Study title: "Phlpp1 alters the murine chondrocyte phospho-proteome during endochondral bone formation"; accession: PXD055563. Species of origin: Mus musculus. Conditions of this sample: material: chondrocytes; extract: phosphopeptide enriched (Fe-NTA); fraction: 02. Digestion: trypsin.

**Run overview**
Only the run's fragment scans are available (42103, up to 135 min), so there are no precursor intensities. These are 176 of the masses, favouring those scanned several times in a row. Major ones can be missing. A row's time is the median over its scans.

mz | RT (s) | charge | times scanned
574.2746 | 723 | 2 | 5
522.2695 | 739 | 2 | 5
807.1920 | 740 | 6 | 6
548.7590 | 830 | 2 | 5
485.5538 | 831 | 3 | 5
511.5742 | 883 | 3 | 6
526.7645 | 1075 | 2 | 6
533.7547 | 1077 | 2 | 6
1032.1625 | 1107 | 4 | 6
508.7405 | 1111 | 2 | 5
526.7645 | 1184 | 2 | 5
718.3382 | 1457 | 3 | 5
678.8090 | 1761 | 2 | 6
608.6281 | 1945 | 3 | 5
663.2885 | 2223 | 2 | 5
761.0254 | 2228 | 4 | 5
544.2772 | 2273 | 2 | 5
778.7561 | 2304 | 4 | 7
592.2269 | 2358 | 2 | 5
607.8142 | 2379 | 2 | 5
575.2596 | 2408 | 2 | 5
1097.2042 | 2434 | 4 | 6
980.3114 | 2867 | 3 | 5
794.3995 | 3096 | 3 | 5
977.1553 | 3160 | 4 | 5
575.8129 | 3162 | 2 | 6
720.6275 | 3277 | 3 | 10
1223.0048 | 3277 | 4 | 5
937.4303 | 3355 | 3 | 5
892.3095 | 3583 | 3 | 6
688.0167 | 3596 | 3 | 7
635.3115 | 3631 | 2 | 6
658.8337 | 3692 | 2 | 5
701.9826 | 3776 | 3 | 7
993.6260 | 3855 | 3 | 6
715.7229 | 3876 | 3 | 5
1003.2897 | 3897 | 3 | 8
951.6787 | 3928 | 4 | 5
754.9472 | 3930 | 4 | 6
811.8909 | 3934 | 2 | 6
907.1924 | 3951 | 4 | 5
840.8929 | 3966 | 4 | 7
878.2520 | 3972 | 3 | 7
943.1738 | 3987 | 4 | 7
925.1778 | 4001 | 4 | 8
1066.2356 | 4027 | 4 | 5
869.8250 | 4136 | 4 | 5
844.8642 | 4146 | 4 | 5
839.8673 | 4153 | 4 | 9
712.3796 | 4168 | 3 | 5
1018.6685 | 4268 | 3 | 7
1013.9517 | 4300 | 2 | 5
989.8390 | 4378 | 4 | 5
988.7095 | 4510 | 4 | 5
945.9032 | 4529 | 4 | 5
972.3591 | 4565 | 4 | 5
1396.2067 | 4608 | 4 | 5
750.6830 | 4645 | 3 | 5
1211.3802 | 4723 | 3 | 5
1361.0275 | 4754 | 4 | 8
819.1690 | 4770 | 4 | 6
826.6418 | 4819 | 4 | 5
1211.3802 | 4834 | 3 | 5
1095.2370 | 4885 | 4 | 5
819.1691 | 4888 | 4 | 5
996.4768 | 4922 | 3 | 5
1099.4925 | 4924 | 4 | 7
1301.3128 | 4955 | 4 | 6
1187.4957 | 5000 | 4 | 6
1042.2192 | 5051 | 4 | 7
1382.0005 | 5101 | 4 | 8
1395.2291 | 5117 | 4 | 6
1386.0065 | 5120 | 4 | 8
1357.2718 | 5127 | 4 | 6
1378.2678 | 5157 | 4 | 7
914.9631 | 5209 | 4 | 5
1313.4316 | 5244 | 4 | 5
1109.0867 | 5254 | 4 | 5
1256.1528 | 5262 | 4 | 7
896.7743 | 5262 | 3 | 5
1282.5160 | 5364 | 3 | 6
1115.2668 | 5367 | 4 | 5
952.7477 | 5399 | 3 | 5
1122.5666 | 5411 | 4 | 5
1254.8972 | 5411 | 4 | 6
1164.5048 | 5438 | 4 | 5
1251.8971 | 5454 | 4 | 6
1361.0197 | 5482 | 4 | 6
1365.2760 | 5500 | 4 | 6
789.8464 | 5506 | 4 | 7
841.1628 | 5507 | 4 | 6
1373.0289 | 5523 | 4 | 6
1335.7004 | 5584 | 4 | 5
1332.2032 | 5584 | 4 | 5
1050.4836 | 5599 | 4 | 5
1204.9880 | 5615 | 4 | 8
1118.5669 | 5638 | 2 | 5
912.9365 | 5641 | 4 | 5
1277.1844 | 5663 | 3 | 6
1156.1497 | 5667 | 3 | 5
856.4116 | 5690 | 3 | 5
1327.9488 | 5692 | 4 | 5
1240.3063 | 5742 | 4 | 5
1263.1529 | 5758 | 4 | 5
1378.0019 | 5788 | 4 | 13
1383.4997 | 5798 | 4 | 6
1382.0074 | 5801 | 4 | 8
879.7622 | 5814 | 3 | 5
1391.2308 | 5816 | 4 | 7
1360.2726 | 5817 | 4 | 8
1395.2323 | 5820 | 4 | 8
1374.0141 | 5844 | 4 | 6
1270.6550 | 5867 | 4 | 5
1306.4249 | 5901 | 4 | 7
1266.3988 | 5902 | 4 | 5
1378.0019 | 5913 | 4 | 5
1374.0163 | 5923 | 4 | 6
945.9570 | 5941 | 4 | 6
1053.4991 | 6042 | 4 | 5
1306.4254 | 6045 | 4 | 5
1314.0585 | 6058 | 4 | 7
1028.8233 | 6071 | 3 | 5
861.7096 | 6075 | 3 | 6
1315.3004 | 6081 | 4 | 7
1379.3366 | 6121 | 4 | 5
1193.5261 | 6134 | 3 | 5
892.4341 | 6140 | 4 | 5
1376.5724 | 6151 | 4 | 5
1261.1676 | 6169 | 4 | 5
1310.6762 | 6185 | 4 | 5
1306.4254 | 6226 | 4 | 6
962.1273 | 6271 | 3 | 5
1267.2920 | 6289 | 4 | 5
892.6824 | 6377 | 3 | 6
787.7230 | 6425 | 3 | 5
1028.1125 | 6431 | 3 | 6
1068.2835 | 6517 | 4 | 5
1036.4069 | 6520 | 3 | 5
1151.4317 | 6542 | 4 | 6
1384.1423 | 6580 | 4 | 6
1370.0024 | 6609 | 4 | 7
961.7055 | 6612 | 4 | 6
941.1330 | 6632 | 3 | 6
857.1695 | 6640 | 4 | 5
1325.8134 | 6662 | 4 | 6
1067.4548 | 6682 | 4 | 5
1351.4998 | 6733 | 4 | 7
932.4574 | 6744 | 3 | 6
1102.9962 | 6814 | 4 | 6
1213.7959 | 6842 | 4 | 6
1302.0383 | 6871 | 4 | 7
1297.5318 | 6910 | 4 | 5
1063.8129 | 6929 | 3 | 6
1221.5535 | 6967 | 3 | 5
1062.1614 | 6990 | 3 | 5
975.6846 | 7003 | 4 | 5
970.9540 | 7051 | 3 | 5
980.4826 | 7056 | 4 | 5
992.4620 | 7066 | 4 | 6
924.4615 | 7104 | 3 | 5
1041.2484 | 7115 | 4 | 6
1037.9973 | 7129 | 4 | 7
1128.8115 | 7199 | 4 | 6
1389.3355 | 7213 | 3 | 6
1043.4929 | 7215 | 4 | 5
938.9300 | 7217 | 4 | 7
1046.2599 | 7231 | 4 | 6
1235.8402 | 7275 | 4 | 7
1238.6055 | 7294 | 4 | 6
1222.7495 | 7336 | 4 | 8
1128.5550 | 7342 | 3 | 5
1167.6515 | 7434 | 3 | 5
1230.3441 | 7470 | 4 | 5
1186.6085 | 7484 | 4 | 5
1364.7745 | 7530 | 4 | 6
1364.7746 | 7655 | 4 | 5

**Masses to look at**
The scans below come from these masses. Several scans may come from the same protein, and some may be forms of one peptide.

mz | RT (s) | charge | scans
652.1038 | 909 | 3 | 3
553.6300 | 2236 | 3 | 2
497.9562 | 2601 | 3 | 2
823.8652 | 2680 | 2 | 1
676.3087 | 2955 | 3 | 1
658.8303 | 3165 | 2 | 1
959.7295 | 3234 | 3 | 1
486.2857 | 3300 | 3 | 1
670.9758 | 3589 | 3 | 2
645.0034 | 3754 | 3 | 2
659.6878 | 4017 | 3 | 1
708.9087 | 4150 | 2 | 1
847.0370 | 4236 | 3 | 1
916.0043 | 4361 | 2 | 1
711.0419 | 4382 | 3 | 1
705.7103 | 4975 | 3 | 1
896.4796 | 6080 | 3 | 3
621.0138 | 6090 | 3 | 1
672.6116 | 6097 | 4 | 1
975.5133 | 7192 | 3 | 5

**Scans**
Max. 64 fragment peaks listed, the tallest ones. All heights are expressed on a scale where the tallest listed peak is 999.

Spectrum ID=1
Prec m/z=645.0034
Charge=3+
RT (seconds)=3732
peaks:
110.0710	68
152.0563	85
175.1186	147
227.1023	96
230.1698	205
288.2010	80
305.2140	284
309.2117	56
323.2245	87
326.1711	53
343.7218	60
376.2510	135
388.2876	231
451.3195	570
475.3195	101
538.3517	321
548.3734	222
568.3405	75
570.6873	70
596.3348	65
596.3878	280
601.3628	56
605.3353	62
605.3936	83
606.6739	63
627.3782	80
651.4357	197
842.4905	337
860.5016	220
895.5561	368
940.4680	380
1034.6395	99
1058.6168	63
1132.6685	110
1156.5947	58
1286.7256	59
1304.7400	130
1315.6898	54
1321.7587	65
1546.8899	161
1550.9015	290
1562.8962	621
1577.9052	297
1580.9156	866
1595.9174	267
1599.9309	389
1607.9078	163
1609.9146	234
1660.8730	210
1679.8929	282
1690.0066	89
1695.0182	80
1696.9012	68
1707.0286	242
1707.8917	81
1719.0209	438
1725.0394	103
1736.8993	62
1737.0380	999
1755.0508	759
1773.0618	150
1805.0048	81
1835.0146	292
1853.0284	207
Putative peptide: (tmtpro)-RRS(ph)SS(ph)PFLSK(tmtpro)
Confidence in the match: more likely than not
Alternatives: (tmtpro)-RRS(ph)S(ph)SPFLSK(tmtpro) (less likely)
These differ only in where the modification sits.
Peak assignments (top candidate):
451.3195 → y1
538.3517 → y2
651.4357 → y3
895.5561 → y5
309.2117 → b2 2+
343.7218 → b3-H3PO4 2+
940.4680 → b5-H3PO4
305.2140 → cleaved tag

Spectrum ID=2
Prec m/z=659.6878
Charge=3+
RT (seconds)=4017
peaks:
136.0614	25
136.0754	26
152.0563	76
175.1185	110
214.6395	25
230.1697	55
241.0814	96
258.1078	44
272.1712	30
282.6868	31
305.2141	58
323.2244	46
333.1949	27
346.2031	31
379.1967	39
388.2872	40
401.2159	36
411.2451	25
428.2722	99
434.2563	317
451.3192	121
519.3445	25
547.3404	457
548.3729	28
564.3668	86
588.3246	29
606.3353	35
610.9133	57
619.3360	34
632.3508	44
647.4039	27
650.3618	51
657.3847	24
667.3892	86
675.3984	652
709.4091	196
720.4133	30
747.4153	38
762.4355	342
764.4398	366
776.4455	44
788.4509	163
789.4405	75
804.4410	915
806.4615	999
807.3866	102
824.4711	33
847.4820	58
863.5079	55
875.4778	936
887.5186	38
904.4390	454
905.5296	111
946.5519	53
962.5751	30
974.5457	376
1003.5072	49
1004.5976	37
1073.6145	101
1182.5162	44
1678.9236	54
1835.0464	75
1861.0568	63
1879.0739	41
Putative peptide: (tmtpro)-ELQEAVVPPTT(ph)PRR
Confidence in the match: more likely than not
Alternatives: (tmtpro)-ELQEAVVPPT(ph)TPRR (less likely)
These differ only in where the modification sits.
Peak assignments (top candidate):
175.1185 → y1
428.2722 → y3
214.6395 → y3 2+
807.3866 → y6
904.4390 → y7
1003.5072 → y8
434.2563 → b1
547.3404 → b2
675.3984 → b3
804.4410 → b4
875.4778 → b5
974.5457 → b6
1073.6145 → b7
411.2451 → y3-NH3
709.4091 → y6-H3PO4
806.4615 → y7-H3PO4
905.5296 → y8-H3PO4
1004.5976 → y9-H3PO4
657.3847 → b3-H2O
519.3445 → a2
647.4039 → a3
776.4455 → a4
847.4820 → a5
946.5519 → a6
258.1078 → internal-QE
305.2141 → cleaved tag

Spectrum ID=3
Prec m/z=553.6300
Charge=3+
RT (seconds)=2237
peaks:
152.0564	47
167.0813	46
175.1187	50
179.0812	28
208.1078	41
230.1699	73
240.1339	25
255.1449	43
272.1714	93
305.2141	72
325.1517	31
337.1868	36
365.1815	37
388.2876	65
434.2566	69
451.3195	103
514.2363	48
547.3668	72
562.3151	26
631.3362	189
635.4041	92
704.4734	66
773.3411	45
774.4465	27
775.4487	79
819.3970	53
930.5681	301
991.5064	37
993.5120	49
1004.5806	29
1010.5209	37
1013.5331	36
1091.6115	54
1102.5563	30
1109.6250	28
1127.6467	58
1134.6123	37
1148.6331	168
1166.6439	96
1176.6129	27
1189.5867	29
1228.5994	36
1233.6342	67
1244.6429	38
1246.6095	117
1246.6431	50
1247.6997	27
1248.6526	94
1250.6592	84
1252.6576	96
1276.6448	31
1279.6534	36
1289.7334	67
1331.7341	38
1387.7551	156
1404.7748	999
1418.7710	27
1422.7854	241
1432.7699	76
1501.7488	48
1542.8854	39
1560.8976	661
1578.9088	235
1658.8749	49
Putative peptide: (tmtpro)-EQS(ph)PEK(tmtpro)PR
Confidence in the match: almost certain
Peak assignments:
175.1187 → y1
272.1714 → y2
704.4734 → y3
930.5681 → y5
434.2566 → b1
562.3151 → b2
255.1449 → y2-NH3
1127.6467 → y7-H3PO4
631.3362 → b3-H3PO4
1289.7334 → b6-H3PO4
1658.8749 → precursor
305.2141 → cleaved tag

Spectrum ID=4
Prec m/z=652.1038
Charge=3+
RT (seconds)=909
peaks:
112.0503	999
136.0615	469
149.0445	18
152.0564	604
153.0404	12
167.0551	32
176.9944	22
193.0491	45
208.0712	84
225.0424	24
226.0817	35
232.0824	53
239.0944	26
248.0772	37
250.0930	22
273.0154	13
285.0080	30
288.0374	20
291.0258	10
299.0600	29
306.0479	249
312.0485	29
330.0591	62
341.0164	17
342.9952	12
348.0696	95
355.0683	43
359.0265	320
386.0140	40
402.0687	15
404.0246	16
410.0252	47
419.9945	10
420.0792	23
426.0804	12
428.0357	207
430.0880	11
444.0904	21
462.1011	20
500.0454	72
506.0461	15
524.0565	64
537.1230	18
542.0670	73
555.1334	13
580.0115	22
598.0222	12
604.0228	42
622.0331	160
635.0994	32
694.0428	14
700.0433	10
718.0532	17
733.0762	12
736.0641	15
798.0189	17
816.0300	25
Putative peptide: no peptide assigned

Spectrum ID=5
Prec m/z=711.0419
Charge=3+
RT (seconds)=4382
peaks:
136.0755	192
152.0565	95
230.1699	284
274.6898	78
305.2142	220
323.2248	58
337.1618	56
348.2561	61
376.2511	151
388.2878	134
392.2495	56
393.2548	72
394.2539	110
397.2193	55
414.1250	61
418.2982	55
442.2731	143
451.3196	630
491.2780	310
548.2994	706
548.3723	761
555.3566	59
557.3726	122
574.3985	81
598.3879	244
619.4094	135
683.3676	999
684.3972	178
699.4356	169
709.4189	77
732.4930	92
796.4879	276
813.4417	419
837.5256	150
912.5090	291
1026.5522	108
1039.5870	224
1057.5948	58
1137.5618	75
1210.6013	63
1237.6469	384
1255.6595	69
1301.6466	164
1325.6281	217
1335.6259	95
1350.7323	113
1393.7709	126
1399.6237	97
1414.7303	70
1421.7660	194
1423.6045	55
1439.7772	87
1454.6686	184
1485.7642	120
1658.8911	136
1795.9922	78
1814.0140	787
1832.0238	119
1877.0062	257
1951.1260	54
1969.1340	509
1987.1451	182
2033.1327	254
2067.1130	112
Putative peptide: (tmtpro)-LRPPS(ph)SDM(ox)DLAPK(tmtpro)
Confidence in the match: more likely than not
Alternatives: (tmtpro)-LRPPSS(ph)DM(ox)DLAPK(tmtpro) (less likely)
These differ only in where the modification sits.
Peak assignments (top candidate):
451.3196 → y1
548.3723 → y2
274.6898 → y2 2+
619.4094 → y3
732.4930 → y4
418.2982 → b1
574.3985 → b2
1137.5618 → b7
1399.6237 → b9
557.3726 → b2-NH3
837.5256 → b5-H3PO4
1039.5870 → b7-H3PO4
1301.6466 → b9-H3PO4
1335.6259 → b9-CH4SO
1414.7303 → b10-H3PO4
1485.7642 → b11-H3PO4
305.2142 → cleaved tag

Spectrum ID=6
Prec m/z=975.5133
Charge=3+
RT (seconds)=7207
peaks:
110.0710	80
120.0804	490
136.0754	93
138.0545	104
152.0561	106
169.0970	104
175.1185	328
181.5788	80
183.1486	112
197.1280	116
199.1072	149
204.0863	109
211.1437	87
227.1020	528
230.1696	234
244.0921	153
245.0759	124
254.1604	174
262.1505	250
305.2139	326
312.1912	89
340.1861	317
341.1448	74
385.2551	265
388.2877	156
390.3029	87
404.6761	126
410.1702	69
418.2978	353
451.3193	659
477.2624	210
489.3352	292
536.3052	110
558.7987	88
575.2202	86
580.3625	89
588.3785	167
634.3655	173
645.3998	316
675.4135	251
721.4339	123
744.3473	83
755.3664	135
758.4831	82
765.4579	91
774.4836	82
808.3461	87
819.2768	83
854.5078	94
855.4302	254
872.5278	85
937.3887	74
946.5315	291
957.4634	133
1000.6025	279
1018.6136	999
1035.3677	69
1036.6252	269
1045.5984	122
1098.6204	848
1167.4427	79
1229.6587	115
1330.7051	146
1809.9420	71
Putative peptide: (tmtpro)-LAWVGDVFTTTPTDPRPLTS(ph)PLR
Confidence in the match: more likely than not
Alternatives: (tmtpro)-LAWVGDVFTTTPTDPRPLT(ph)SPLR (less likely)
These differ only in where the modification sits.
Peak assignments (top candidate):
175.1185 → y1
385.2551 → y3
558.7987 → y9 2+
418.2978 → b1
489.3352 → b2
675.4135 → b3
774.4836 → b4
946.5315 → b6
1045.5984 → b7
765.4579 → y7-H3PO4
1018.6136 → y9-H3PO4
390.3029 → a1
312.1912 → internal-PLT
120.0804 → F immonium
305.2139 → cleaved tag

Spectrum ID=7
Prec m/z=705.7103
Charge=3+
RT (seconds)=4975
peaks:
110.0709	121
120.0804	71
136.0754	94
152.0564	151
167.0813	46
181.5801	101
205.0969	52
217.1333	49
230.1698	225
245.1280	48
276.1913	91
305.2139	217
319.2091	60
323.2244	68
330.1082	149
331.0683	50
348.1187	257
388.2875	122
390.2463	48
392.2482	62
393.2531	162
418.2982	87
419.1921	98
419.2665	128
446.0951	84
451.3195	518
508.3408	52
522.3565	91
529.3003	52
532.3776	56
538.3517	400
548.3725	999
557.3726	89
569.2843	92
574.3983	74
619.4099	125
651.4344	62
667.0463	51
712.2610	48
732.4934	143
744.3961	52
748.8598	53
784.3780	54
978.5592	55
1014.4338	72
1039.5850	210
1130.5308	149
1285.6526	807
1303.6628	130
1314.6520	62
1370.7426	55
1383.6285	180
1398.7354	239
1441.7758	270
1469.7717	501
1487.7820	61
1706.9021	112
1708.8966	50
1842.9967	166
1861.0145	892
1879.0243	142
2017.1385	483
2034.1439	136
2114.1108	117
Putative peptide: (tmtpro)-LRPPS(ph)SDMDLAPK(tmtpro)
Confidence in the match: highly likely
Peak assignments:
451.3195 → y1
548.3725 → y2
619.4099 → y3
732.4934 → y4
978.5592 → y6
418.2982 → b1
574.3983 → b2
569.2843 → b7 2+
1383.6285 → b9
748.8598 → b10 2+
784.3780 → b11 2+
557.3726 → b2-NH3
419.2665 → b5-H3PO4 2+
1039.5850 → b7-H3PO4
1285.6526 → b9-H3PO4
1398.7354 → b10-H3PO4
1469.7717 → b11-H3PO4
305.2139 → cleaved tag

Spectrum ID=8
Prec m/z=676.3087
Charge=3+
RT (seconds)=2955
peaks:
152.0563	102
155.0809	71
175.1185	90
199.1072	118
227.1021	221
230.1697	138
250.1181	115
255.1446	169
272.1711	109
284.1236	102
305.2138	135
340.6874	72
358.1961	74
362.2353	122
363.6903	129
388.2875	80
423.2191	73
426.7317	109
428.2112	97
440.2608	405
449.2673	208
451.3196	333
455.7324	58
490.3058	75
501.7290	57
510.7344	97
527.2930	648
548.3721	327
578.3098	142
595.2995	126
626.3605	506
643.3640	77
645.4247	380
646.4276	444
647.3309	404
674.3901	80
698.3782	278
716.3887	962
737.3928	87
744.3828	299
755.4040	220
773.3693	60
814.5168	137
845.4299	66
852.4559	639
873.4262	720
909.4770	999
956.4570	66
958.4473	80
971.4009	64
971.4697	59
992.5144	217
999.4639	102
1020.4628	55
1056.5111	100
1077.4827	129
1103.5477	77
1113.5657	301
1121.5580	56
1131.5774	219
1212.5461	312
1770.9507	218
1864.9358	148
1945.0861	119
Putative peptide: (tmtpro)-GSES(ph)PEM(ox)GPEVSPAPR
Confidence in the match: almost certain
Peak assignments:
175.1185 → y1
272.1711 → y2
440.2608 → y4
527.2930 → y5
626.3605 → y6
755.4040 → y7
852.4559 → y8
426.7317 → y8 2+
909.4770 → y9
1056.5111 → y10
362.2353 → b1
449.2673 → b2
578.3098 → b3
971.4009 → b6
255.1446 → y2-NH3
737.3928 → y7-H2O
992.5144 → y10-CH4SO
1121.5580 → y11-CH4SO
647.3309 → b4-H3PO4
744.3828 → b5-H3PO4
873.4262 → b6-H3PO4
1020.4628 → b7-H3PO4
1077.4827 → b8-H3PO4
155.0809 → internal-GP
199.1072 → internal-PE-CO
227.1021 → internal-PE
284.1236 → internal-GPE
305.2138 → cleaved tag

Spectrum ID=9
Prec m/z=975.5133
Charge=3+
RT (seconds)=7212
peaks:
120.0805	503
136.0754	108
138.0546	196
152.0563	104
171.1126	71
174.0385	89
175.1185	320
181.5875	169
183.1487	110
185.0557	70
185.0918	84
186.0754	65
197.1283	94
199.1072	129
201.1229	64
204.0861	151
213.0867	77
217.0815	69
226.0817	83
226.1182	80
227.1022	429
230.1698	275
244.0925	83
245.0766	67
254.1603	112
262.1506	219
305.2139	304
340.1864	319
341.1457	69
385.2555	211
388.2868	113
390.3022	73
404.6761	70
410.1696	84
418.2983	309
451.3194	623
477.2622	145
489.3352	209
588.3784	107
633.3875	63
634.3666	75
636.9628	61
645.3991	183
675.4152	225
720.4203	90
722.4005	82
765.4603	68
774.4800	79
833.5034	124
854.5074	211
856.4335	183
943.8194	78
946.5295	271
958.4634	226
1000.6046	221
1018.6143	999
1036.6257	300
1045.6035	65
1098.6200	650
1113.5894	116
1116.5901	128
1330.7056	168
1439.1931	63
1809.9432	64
Putative peptide: (tmtpro)-LAWVGDVFTTTPTDPRPLTS(ph)PLR
Confidence in the match: highly likely
Alternatives: (tmtpro)-LAWVGDVFTTTPTDPRPLT(ph)SPLR (less likely)
These differ only in where the modification sits.
Peak assignments (top candidate):
175.1185 → y1
385.2555 → y3
1116.5901 → y9
418.2983 → b1
489.3352 → b2
675.4152 → b3
774.4800 → b4
946.5295 → b6
1045.6035 → b7
765.4603 → y7-H3PO4
1018.6143 → y9-H3PO4
390.3022 → a1
120.0805 → F immonium
305.2139 → cleaved tag

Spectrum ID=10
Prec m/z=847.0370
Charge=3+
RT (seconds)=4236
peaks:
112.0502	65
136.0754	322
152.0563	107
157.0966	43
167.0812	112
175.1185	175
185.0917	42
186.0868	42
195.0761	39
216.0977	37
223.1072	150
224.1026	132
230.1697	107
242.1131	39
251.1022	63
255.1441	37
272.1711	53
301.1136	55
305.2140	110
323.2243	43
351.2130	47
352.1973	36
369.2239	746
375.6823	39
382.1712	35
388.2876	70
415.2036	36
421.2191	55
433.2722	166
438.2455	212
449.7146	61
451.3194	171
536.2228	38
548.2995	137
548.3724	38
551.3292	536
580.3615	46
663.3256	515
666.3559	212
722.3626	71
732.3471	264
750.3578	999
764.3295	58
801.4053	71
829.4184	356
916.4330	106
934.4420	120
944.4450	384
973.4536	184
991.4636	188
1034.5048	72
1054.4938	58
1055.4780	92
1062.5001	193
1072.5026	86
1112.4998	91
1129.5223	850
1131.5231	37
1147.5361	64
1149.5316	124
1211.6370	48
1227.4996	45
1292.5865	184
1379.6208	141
Putative peptide: (tmtpro)-QDDSPSGASYGQDYDLS(ph)PPR
Confidence in the match: almost certain
Peak assignments:
175.1185 → y1
272.1711 → y2
369.2239 → y3
536.2228 → y4
764.3295 → y6
1227.4996 → y10
433.2722 → b1
548.2995 → b2
663.3256 → b3
750.3578 → b4
934.4420 → b6
991.4636 → b7
1062.5001 → b8
1149.5316 → b9
255.1441 → y2-NH3
351.2130 → y3-H2O
352.1973 → y3-NH3
438.2455 → y4-H3PO4
551.3292 → y5-H3PO4
666.3559 → y6-H3PO4
829.4184 → y7-H3PO4
944.4450 → y8-H3PO4
1072.5026 → y9-H3PO4
1129.5223 → y10-H3PO4
1292.5865 → y11-H3PO4
1379.6208 → y12-H3PO4
732.3471 → b4-H2O
916.4330 → b6-H2O
973.4536 → b7-H2O
1131.5231 → b9-H2O
722.3626 → a4
1034.5048 → a8
157.0966 → internal-SP-CO
167.0812 → internal-SP-H2O
185.0917 → internal-SP
186.0868 → internal-GQ
216.0977 → internal-SGA
223.1072 → internal-SY-CO
224.1026 → internal-PSG-H2O
242.1131 → internal-PSG
251.1022 → internal-SY
301.1136 → internal-GQD
136.0754 → Y immonium
305.2140 → cleaved tag

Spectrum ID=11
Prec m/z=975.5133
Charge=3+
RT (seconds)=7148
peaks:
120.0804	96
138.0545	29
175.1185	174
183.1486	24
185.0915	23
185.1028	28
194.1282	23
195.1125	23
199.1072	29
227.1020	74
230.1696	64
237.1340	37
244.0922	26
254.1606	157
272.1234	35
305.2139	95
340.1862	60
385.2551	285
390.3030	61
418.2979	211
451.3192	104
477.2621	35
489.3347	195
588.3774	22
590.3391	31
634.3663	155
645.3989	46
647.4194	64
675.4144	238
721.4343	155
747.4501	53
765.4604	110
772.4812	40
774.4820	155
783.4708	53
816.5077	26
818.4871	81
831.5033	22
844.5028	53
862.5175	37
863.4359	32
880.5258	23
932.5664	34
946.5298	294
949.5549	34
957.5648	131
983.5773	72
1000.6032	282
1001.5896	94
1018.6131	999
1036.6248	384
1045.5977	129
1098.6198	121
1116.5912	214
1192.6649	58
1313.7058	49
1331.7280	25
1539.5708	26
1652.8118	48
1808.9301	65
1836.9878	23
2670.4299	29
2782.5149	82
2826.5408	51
Same precursor as scan 9. Recurring here: scan 9's b2, b3, b4, b6, b7, y1, y3 and y9.
Putative peptide: (tmtpro)-LAWVGDVFTTTPTDPRPLTS(ph)PLR
Confidence in the match: highly likely
Peak assignments:
175.1185 → y1
385.2551 → y3
863.4359 → y7
1116.5912 → y9
418.2979 → b1
489.3347 → b2
675.4144 → b3
774.4820 → b4
831.5033 → b5
946.5298 → b6
1045.5977 → b7
1192.6649 → b8
1808.9301 → b14
765.4604 → y7-H3PO4
1018.6131 → y9-H3PO4
390.3030 → a1
647.4194 → a3
199.1072 → internal-TP
254.1606 → internal-PR
272.1234 → internal-VGD
120.0804 → F immonium
305.2139 → cleaved tag

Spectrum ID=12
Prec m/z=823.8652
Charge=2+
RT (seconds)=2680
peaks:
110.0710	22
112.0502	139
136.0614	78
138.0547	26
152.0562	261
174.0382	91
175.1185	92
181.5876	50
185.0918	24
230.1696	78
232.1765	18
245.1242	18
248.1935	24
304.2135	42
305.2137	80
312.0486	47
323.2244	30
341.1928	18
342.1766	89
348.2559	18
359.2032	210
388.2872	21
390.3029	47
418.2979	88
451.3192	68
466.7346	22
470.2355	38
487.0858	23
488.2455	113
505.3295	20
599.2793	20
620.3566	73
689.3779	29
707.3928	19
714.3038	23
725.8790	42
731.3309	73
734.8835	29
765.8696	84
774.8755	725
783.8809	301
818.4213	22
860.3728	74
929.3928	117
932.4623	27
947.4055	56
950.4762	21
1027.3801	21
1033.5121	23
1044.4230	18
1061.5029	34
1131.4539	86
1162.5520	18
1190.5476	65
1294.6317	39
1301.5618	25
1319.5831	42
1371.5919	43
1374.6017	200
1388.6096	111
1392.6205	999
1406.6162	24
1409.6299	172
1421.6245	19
Putative peptide: (tmtpro)-LSDS(ph)ENEEPSR
Confidence in the match: almost certain
Peak assignments:
175.1185 → y1
359.2032 → y3
488.2455 → y4
731.3309 → y6
860.3728 → y7
1027.3801 → y8
418.2979 → b1
505.3295 → b2
620.3566 → b3
245.1242 → y2-NH3
341.1928 → y3-H2O
342.1766 → y3-NH3
470.2355 → y4-H2O
599.2793 → y5-H2O
714.3038 → y6-NH3
929.3928 → y8-H3PO4
1044.4230 → y9-H3PO4
1131.4539 → y10-H3PO4
689.3779 → b4-H3PO4
818.4213 → b5-H3PO4
932.4623 → b6-H3PO4
1061.5029 → b7-H3PO4
1190.5476 → b8-H3PO4
390.3029 → a1
774.8755 → precursor-H3PO4 2+
305.2137 → cleaved tag

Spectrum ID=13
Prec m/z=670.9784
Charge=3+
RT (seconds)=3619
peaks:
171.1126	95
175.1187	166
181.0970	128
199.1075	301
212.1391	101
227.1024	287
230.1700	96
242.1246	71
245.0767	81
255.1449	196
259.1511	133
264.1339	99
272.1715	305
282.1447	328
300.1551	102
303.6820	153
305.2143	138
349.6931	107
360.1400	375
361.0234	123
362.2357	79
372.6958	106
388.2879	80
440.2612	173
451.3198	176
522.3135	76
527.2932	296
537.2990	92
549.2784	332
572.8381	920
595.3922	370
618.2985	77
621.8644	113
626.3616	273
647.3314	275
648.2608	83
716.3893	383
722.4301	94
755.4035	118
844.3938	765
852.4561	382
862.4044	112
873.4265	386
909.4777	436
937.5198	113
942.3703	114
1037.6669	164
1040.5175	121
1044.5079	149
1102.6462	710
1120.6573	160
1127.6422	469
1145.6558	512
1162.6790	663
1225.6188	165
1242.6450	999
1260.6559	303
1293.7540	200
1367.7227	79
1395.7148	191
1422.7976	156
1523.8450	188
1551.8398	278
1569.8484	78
Against scan 8, this peptide measures about 15.99 Da lighter. The peaks in common include that scan's y1, y2, y4, y5, y6, y7, y8 and y9. Moved by the same mass: that scan's y10 to 1040.5175.
Putative peptide: (tmtpro)-GSES(ph)PEMGPEVSPAPR
Confidence in the match: more likely than not
Alternatives: (tmtpro)-GS(ph)ESPEMGPEVSPAPR (less likely)
These differ only in where the modification sits.
Peak assignments (top candidate):
175.1187 → y1
272.1715 → y2
440.2612 → y4
527.2932 → y5
626.3616 → y6
755.4035 → y7
852.4561 → y8
909.4777 → y9
1040.5175 → y10
362.2357 → b1
255.1449 → y2-NH3
647.3314 → b4-H3PO4
873.4265 → b6-H3PO4
305.2143 → cleaved tag

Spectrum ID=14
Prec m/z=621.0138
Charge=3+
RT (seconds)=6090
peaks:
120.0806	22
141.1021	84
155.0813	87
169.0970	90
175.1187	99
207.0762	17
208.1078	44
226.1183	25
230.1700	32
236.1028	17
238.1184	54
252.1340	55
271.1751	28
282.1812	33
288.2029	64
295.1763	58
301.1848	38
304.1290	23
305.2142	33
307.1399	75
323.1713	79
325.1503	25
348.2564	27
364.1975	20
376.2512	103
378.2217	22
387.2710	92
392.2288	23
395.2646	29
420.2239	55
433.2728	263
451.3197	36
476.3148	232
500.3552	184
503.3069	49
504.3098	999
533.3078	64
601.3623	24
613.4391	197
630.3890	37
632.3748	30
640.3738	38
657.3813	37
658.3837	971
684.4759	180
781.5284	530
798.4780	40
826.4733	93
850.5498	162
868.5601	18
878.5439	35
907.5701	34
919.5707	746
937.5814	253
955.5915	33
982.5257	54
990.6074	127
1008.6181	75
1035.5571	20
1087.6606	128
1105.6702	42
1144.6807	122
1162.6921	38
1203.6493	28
Putative peptide: (tmtpro)-AGAPGPASS(ph)PALLVLR
Confidence in the match: more likely than not
Alternatives: (tmtpro)-AGAPGPAS(ph)SPALLVLR (less likely)
These differ only in where the modification sits.
Peak assignments (top candidate):
175.1187 → y1
288.2029 → y2
387.2710 → y3
500.3552 → y4
613.4391 → y5
684.4759 → y6
781.5284 → y7
1035.5571 → y9
1203.6493 → y11
376.2512 → b1
433.2728 → b2
504.3098 → b3
601.3623 → b4
658.3837 → b5
826.4733 → b7
271.1751 → y2-NH3
850.5498 → y8-H3PO4
937.5814 → y9-H3PO4
1008.6181 → y10-H3PO4
1105.6702 → y11-H3PO4
1162.6921 → y12-H3PO4
640.3738 → b5-H2O
982.5257 → b9-H3PO4
348.2564 → a1
476.3148 → a3
630.3890 → a5
798.4780 → a7
141.1021 → internal-AP-CO
155.0813 → internal-PG
169.0970 → internal-AP
226.1183 → internal-GAP
252.1340 → internal-PGP
282.1812 → internal-PAL
323.1713 → internal-APGP
395.2646 → internal-PALL
305.2142 → cleaved tag

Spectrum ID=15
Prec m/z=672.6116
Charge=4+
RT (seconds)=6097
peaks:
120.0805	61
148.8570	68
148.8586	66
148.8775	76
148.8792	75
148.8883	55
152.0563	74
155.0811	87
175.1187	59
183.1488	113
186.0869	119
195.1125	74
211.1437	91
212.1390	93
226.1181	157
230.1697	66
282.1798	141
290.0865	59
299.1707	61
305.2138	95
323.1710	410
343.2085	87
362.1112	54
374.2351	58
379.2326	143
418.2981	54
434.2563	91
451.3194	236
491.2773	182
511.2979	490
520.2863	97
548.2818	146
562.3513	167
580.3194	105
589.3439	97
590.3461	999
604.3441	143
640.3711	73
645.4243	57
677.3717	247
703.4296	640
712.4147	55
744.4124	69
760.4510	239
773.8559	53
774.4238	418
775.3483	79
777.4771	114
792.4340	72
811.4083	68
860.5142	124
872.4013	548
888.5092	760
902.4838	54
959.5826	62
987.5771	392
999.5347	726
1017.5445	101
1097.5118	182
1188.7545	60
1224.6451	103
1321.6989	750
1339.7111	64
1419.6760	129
Putative peptide: (tmtpro)-EGVLGQVPLAPPQPGAPPS(ph)PAPAR
Confidence in the match: almost certain
Peak assignments:
175.1187 → y1
343.2085 → y3
511.2979 → y5
775.3483 → y7
872.4013 → y8
1097.5118 → y11
1419.6760 → y14
434.2563 → b1
491.2773 → b2
590.3461 → b3
703.4296 → b4
760.4510 → b5
888.5092 → b6
987.5771 → b7
580.3194 → y6-H3PO4
677.3717 → y7-H3PO4
774.4238 → y8-H3PO4
902.4838 → y10-H3PO4
999.5347 → y11-H3PO4
1224.6451 → y13-H3PO4
1321.6989 → y14-H3PO4
562.3513 → a3
860.5142 → a6
959.5826 → a7
155.0811 → internal-PG
183.1488 → internal-PL-CO
186.0869 → internal-GQ
195.1125 → internal-PP
211.1437 → internal-PL
226.1181 → internal-PQ
282.1798 → internal-PLA
299.1707 → internal-LGQ
323.1710 → internal-PPQ
362.1112 → internal-PPS(ph)
379.2326 → internal-PLAP
548.2818 → internal-PPQPGA
604.3441 → internal-PLAPPQ
305.2138 → cleaved tag

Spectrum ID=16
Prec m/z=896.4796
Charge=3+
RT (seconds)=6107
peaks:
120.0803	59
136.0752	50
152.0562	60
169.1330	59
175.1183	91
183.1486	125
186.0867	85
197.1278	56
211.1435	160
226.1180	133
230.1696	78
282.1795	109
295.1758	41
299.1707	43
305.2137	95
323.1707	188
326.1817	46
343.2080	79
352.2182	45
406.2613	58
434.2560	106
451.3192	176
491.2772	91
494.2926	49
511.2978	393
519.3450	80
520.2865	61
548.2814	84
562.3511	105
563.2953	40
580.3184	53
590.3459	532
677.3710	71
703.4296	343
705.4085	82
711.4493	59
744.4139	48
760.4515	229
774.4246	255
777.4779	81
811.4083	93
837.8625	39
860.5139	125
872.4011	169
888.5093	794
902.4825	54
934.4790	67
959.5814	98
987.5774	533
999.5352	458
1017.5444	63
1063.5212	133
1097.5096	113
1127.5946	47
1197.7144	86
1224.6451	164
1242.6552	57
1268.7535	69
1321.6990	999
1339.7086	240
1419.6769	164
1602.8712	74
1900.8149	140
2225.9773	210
Same neutral mass as scan 15, at another charge and at about the same time. Shared peaks include that scan's b6, b7, y1, y3, y5, y8, y11 and y14.
Putative peptide: (tmtpro)-EGVLGQVPLAPPQPGAPPS(ph)PAPAR
Confidence in the match: almost certain
Peak assignments:
175.1183 → y1
343.2080 → y3
511.2978 → y5
872.4011 → y8
1097.5096 → y11
1419.6769 → y14
1127.5946 → y23 2+
434.2560 → b1
491.2772 → b2
590.3459 → b3
703.4296 → b4
760.4515 → b5
888.5093 → b6
987.5774 → b7
1197.7144 → b9
1268.7535 → b10
326.1817 → y3-NH3
580.3184 → y6-H3PO4
677.3710 → y7-H3PO4
774.4246 → y8-H3PO4
902.4825 → y10-H3PO4
999.5352 → y11-H3PO4
1224.6451 → y13-H3PO4
1321.6990 → y14-H3PO4
1602.8712 → y17-H3PO4
406.2613 → a1
562.3511 → a3
860.5139 → a6
959.5814 → a7
169.1330 → internal-VP-CO
183.1486 → internal-PL-CO
186.0867 → internal-GQ
197.1278 → internal-VP
211.1435 → internal-PL
226.1180 → internal-PQ
282.1795 → internal-PLA
299.1707 → internal-LGQ
323.1707 → internal-PPQ
548.2814 → internal-PPQPGA
305.2137 → cleaved tag

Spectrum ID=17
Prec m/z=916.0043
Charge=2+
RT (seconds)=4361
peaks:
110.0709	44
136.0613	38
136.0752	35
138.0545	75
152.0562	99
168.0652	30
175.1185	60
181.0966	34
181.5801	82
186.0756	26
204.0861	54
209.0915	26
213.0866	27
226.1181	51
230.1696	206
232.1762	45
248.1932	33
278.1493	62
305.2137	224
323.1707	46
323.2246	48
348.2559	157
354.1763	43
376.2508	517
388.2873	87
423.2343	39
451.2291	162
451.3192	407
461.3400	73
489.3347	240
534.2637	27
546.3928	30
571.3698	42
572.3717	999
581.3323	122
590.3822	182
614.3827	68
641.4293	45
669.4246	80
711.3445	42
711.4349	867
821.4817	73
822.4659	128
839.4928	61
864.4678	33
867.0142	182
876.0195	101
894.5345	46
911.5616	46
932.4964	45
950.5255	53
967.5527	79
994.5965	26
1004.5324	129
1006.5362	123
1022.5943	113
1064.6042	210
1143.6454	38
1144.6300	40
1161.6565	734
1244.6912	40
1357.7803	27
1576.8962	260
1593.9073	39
Putative peptide: (tmtpro)-AIT(ph)PPQQPYK(tmtpro)
Confidence in the match: almost certain
Peak assignments:
451.3192 → y1
614.3827 → y2
711.4349 → y3
839.4928 → y4
967.5527 → y5
1064.6042 → y6
1161.6565 → y7
581.3323 → y7 2+
376.2508 → b1
489.3347 → b2
821.4817 → y4-H2O
822.4659 → y4-NH3
950.5255 → y5-NH3
1144.6300 → y7-NH3
1244.6912 → y8-H3PO4
1357.7803 → y9-H3PO4
572.3717 → b3-H3PO4
669.4246 → b4-H3PO4
894.5345 → b6-H3PO4
1022.5943 → b7-H3PO4
348.2559 → a1
461.3400 → a2
867.0142 → precursor-H3PO4 2+
226.1181 → internal-PQ
323.1707 → internal-PPQ
354.1763 → internal-PQQ
451.2291 → internal-PPQQ
711.3445 → internal-PPQQPY
136.0752 → Y immonium
305.2137 → cleaved tag

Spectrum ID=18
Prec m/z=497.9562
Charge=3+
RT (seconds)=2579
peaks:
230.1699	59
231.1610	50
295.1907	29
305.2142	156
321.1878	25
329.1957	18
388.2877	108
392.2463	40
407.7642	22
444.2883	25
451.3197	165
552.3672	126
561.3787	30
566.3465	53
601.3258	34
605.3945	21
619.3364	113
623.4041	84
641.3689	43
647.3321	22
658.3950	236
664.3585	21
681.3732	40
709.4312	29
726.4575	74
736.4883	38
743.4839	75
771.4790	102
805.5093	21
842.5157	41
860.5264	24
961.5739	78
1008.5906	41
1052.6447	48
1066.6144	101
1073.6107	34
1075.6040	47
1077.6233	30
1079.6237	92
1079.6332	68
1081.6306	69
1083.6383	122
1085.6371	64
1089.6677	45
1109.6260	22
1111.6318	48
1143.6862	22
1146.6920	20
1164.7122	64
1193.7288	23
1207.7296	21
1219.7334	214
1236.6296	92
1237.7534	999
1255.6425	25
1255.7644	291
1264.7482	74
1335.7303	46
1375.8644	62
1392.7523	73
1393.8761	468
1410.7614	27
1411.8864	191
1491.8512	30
Putative peptide: (tmtpro)-RQS(ph)LATK(tmtpro)
Confidence in the match: almost certain
Peak assignments:
451.3197 → y1
552.3672 → y2
623.4041 → y3
736.4883 → y4
231.1610 → b1 2+
295.1907 → b2 2+
605.3945 → y3-H2O
805.5093 → y5-H3PO4
658.3950 → b3-H3PO4
771.4790 → b4-H3PO4
842.5157 → b5-H3PO4
561.3787 → a2
1491.8512 → precursor
305.2142 → cleaved tag

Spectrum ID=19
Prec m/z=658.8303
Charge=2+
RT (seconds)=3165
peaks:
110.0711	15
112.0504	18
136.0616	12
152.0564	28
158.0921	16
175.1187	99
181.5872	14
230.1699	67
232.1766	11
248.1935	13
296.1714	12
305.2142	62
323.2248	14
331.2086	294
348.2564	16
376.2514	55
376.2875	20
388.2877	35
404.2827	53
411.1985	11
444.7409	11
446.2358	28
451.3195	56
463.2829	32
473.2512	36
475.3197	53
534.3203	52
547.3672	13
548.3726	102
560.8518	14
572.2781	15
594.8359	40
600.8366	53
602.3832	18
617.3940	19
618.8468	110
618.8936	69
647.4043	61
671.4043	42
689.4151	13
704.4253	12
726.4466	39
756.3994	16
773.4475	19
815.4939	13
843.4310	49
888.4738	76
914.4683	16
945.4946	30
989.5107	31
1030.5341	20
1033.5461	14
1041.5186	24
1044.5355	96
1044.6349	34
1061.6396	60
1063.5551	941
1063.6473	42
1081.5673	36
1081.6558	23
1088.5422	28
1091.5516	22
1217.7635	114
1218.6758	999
Putative peptide: (tmtpro)-ASALGS(ph)DGVR
Confidence in the match: almost certain
Peak assignments:
175.1187 → y1
331.2086 → y3
446.2358 → y4
376.2514 → b1
463.2829 → b2
534.3203 → b3
647.4043 → b4
704.4253 → b5
158.0921 → y1-NH3
572.2781 → y6-H3PO4
756.3994 → y8-H3PO4
843.4310 → y9-H3PO4
773.4475 → b6-H3PO4
888.4738 → b7-H3PO4
945.4946 → b8-H3PO4
348.2564 → a1
305.2142 → cleaved tag

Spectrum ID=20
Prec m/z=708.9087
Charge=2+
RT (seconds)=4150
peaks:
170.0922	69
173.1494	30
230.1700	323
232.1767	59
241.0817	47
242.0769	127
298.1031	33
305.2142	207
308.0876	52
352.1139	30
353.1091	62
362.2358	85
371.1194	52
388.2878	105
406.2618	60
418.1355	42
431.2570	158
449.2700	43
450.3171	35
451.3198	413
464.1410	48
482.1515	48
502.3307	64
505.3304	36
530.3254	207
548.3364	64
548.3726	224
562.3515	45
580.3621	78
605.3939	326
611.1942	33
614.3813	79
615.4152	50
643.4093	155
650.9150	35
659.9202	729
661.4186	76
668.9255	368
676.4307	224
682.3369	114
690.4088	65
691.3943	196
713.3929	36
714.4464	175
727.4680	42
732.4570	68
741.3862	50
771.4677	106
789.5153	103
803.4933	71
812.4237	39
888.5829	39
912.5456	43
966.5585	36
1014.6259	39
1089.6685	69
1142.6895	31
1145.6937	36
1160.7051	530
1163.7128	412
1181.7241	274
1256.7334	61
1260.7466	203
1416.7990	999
Putative peptide: (tmtpro)-GS(ph)VLAGPK(tmtpro)
Confidence in the match: almost certain
Peak assignments:
451.3198 → y1
548.3726 → y2
605.3939 → y3
676.4307 → y4
789.5153 → y5
888.5829 → y6
362.2358 → b1
741.3862 → b4
812.4237 → b5
431.2570 → b2-H3PO4
530.3254 → b3-H3PO4
643.4093 → b4-H3PO4
714.4464 → b5-H3PO4
771.4677 → b6-H3PO4
713.3929 → a4
659.9202 → precursor-H3PO4 2+
305.2142 → cleaved tag

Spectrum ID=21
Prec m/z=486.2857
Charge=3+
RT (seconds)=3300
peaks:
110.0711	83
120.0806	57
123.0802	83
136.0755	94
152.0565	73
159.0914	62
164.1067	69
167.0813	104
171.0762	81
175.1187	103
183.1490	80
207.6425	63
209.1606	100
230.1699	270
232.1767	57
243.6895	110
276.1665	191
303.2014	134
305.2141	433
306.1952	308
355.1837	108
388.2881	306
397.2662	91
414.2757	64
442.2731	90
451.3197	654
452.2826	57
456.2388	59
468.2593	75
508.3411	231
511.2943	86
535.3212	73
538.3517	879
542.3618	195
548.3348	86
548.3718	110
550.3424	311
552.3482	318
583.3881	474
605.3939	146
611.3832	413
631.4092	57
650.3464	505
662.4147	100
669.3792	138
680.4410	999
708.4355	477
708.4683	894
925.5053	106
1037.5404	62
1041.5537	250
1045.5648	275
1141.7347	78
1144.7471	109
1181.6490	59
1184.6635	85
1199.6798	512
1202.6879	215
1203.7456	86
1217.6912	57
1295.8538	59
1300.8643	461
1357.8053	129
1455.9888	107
Putative peptide: (tmtpro)-LNQQM(ox)AK(tmtpro)
Confidence in the match: about even
Peak assignments:
451.3197 → y1
669.3792 → y3
925.5053 → y5
605.3939 → y3-CH4SO
305.2141 → cleaved tag

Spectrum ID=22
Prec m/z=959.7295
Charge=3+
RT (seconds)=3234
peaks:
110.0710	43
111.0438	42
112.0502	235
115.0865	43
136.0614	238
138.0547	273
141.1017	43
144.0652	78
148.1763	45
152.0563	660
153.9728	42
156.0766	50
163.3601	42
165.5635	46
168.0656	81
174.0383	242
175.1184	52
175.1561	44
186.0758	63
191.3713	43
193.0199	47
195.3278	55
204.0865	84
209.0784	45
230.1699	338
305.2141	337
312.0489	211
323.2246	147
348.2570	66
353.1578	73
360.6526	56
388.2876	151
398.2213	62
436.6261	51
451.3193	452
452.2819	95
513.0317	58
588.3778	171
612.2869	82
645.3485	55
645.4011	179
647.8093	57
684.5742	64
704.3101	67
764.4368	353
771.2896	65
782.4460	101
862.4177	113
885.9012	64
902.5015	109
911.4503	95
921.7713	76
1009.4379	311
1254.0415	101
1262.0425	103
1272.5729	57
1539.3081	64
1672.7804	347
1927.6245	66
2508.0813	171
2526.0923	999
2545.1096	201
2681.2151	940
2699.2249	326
Putative peptide: (tmtpro)-FS(ph)DEEDGRDS(ph)DEEGAEGHK(tmtpro)
Confidence in the match: highly likely
Peak assignments:
451.3193 → y1
588.3778 → y2
645.4011 → y3
902.5015 → y6
452.2819 → b1
1672.7804 → y13-H3PO4
1009.4379 → b6-H3PO4
110.0710 → H immonium
305.2141 → cleaved tag

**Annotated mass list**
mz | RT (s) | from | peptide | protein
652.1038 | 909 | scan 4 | unlabelled | -
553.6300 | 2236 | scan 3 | (tmtpro)-EQS(ph)PEK(tmtpro)PR | Spen
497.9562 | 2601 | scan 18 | (tmtpro)-RQS(ph)LATK(tmtpro) | Myo1c (or a close relative)
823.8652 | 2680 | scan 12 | (tmtpro)-LSDS(ph)ENEEPSR | Rnf169
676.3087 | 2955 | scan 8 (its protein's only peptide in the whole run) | (tmtpro)-GSES(ph)PEM(ox)GPEVSPAPR | Rfx5 (rests on one peptide)
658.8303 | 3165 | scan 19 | (tmtpro)-ASALGS(ph)DGVR | Myo1c
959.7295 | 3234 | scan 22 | (tmtpro)-FS(ph)DEEDGRDS(ph)DEEGAEGHK(tmtpro) | Prrc2a
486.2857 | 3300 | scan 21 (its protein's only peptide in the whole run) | (tmtpro)-LNQQM(ox)AK(tmtpro) (only a guess) | Srp54, if the peptide is right (rests on one peptide)
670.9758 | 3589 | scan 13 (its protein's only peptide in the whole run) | (tmtpro)-GSES(ph)PEMGPEVSPAPR (site uncertain) | Rfx5 (rests on one peptide)
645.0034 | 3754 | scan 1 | (tmtpro)-RRS(ph)SS(ph)PFLSK(tmtpro) (site uncertain) | Cdk12
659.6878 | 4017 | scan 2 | (tmtpro)-ELQEAVVPPTT(ph)PRR (site uncertain) | Spen
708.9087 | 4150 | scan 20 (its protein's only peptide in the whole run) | (tmtpro)-GS(ph)VLAGPK(tmtpro) | Wasf2 (rests on one peptide)
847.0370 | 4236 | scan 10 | (tmtpro)-QDDSPSGASYGQDYDLS(ph)PPR | Cdk12
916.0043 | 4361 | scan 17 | (tmtpro)-AIT(ph)PPQQPYK(tmtpro) | Cdk12
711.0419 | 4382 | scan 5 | (tmtpro)-LRPPS(ph)SDM(ox)DLAPK(tmtpro) (site uncertain) | Rnf169
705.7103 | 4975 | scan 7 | (tmtpro)-LRPPS(ph)SDMDLAPK(tmtpro) | Rnf169
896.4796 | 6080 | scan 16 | (tmtpro)-EGVLGQVPLAPPQPGAPPS(ph)PAPAR | Prrc2a
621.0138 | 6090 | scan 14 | (tmtpro)-AGAPGPASS(ph)PALLVLR (site uncertain) | Rnf169
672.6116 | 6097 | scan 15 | (tmtpro)-EGVLGQVPLAPPQPGAPPS(ph)PAPAR | Prrc2a
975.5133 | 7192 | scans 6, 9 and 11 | (tmtpro)-LAWVGDVFTTTPTDPRPLTS(ph)PLR | Prrc2a

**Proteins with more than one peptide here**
- Scans 1, 10 and 17: 3 peptides of Cyclin-dependent kinase 12 (Cdk12, Q14AX6). These scans cover residues 232-251, 329-338 and 686-695 of its 1484 residues.
- Scans 2 and 3: 2 peptides of Msx2-interacting protein (Spen, Q62504). These scans cover residues 867-874 and 1955-1968 of its 3644 residues.
- Scans 5, 7, 12 and 14: 3 peptides of E3 ubiquitin-protein ligase RNF169 (Rnf169, E9Q7F2). These scans cover residues 36-51, 233-243 and 626-638 of its 694 residues.
- Scans 6, 9, 11, 15, 16 and 22: 3 peptides of Protein PRRC2A (Prrc2a, Q7TSC1). These scans cover residues 341-359, 789-811 and 1127-1150 of its 2158 residues.
- Scans 18 and 19: 2 peptides of Isoform 3 of Unconventional myosin-Ic (Myo1c, Q9WTI7-3). These scans cover residues 5-14 and 715-721 of its 1044 residues. 1 of the peptides could also come from a close relative.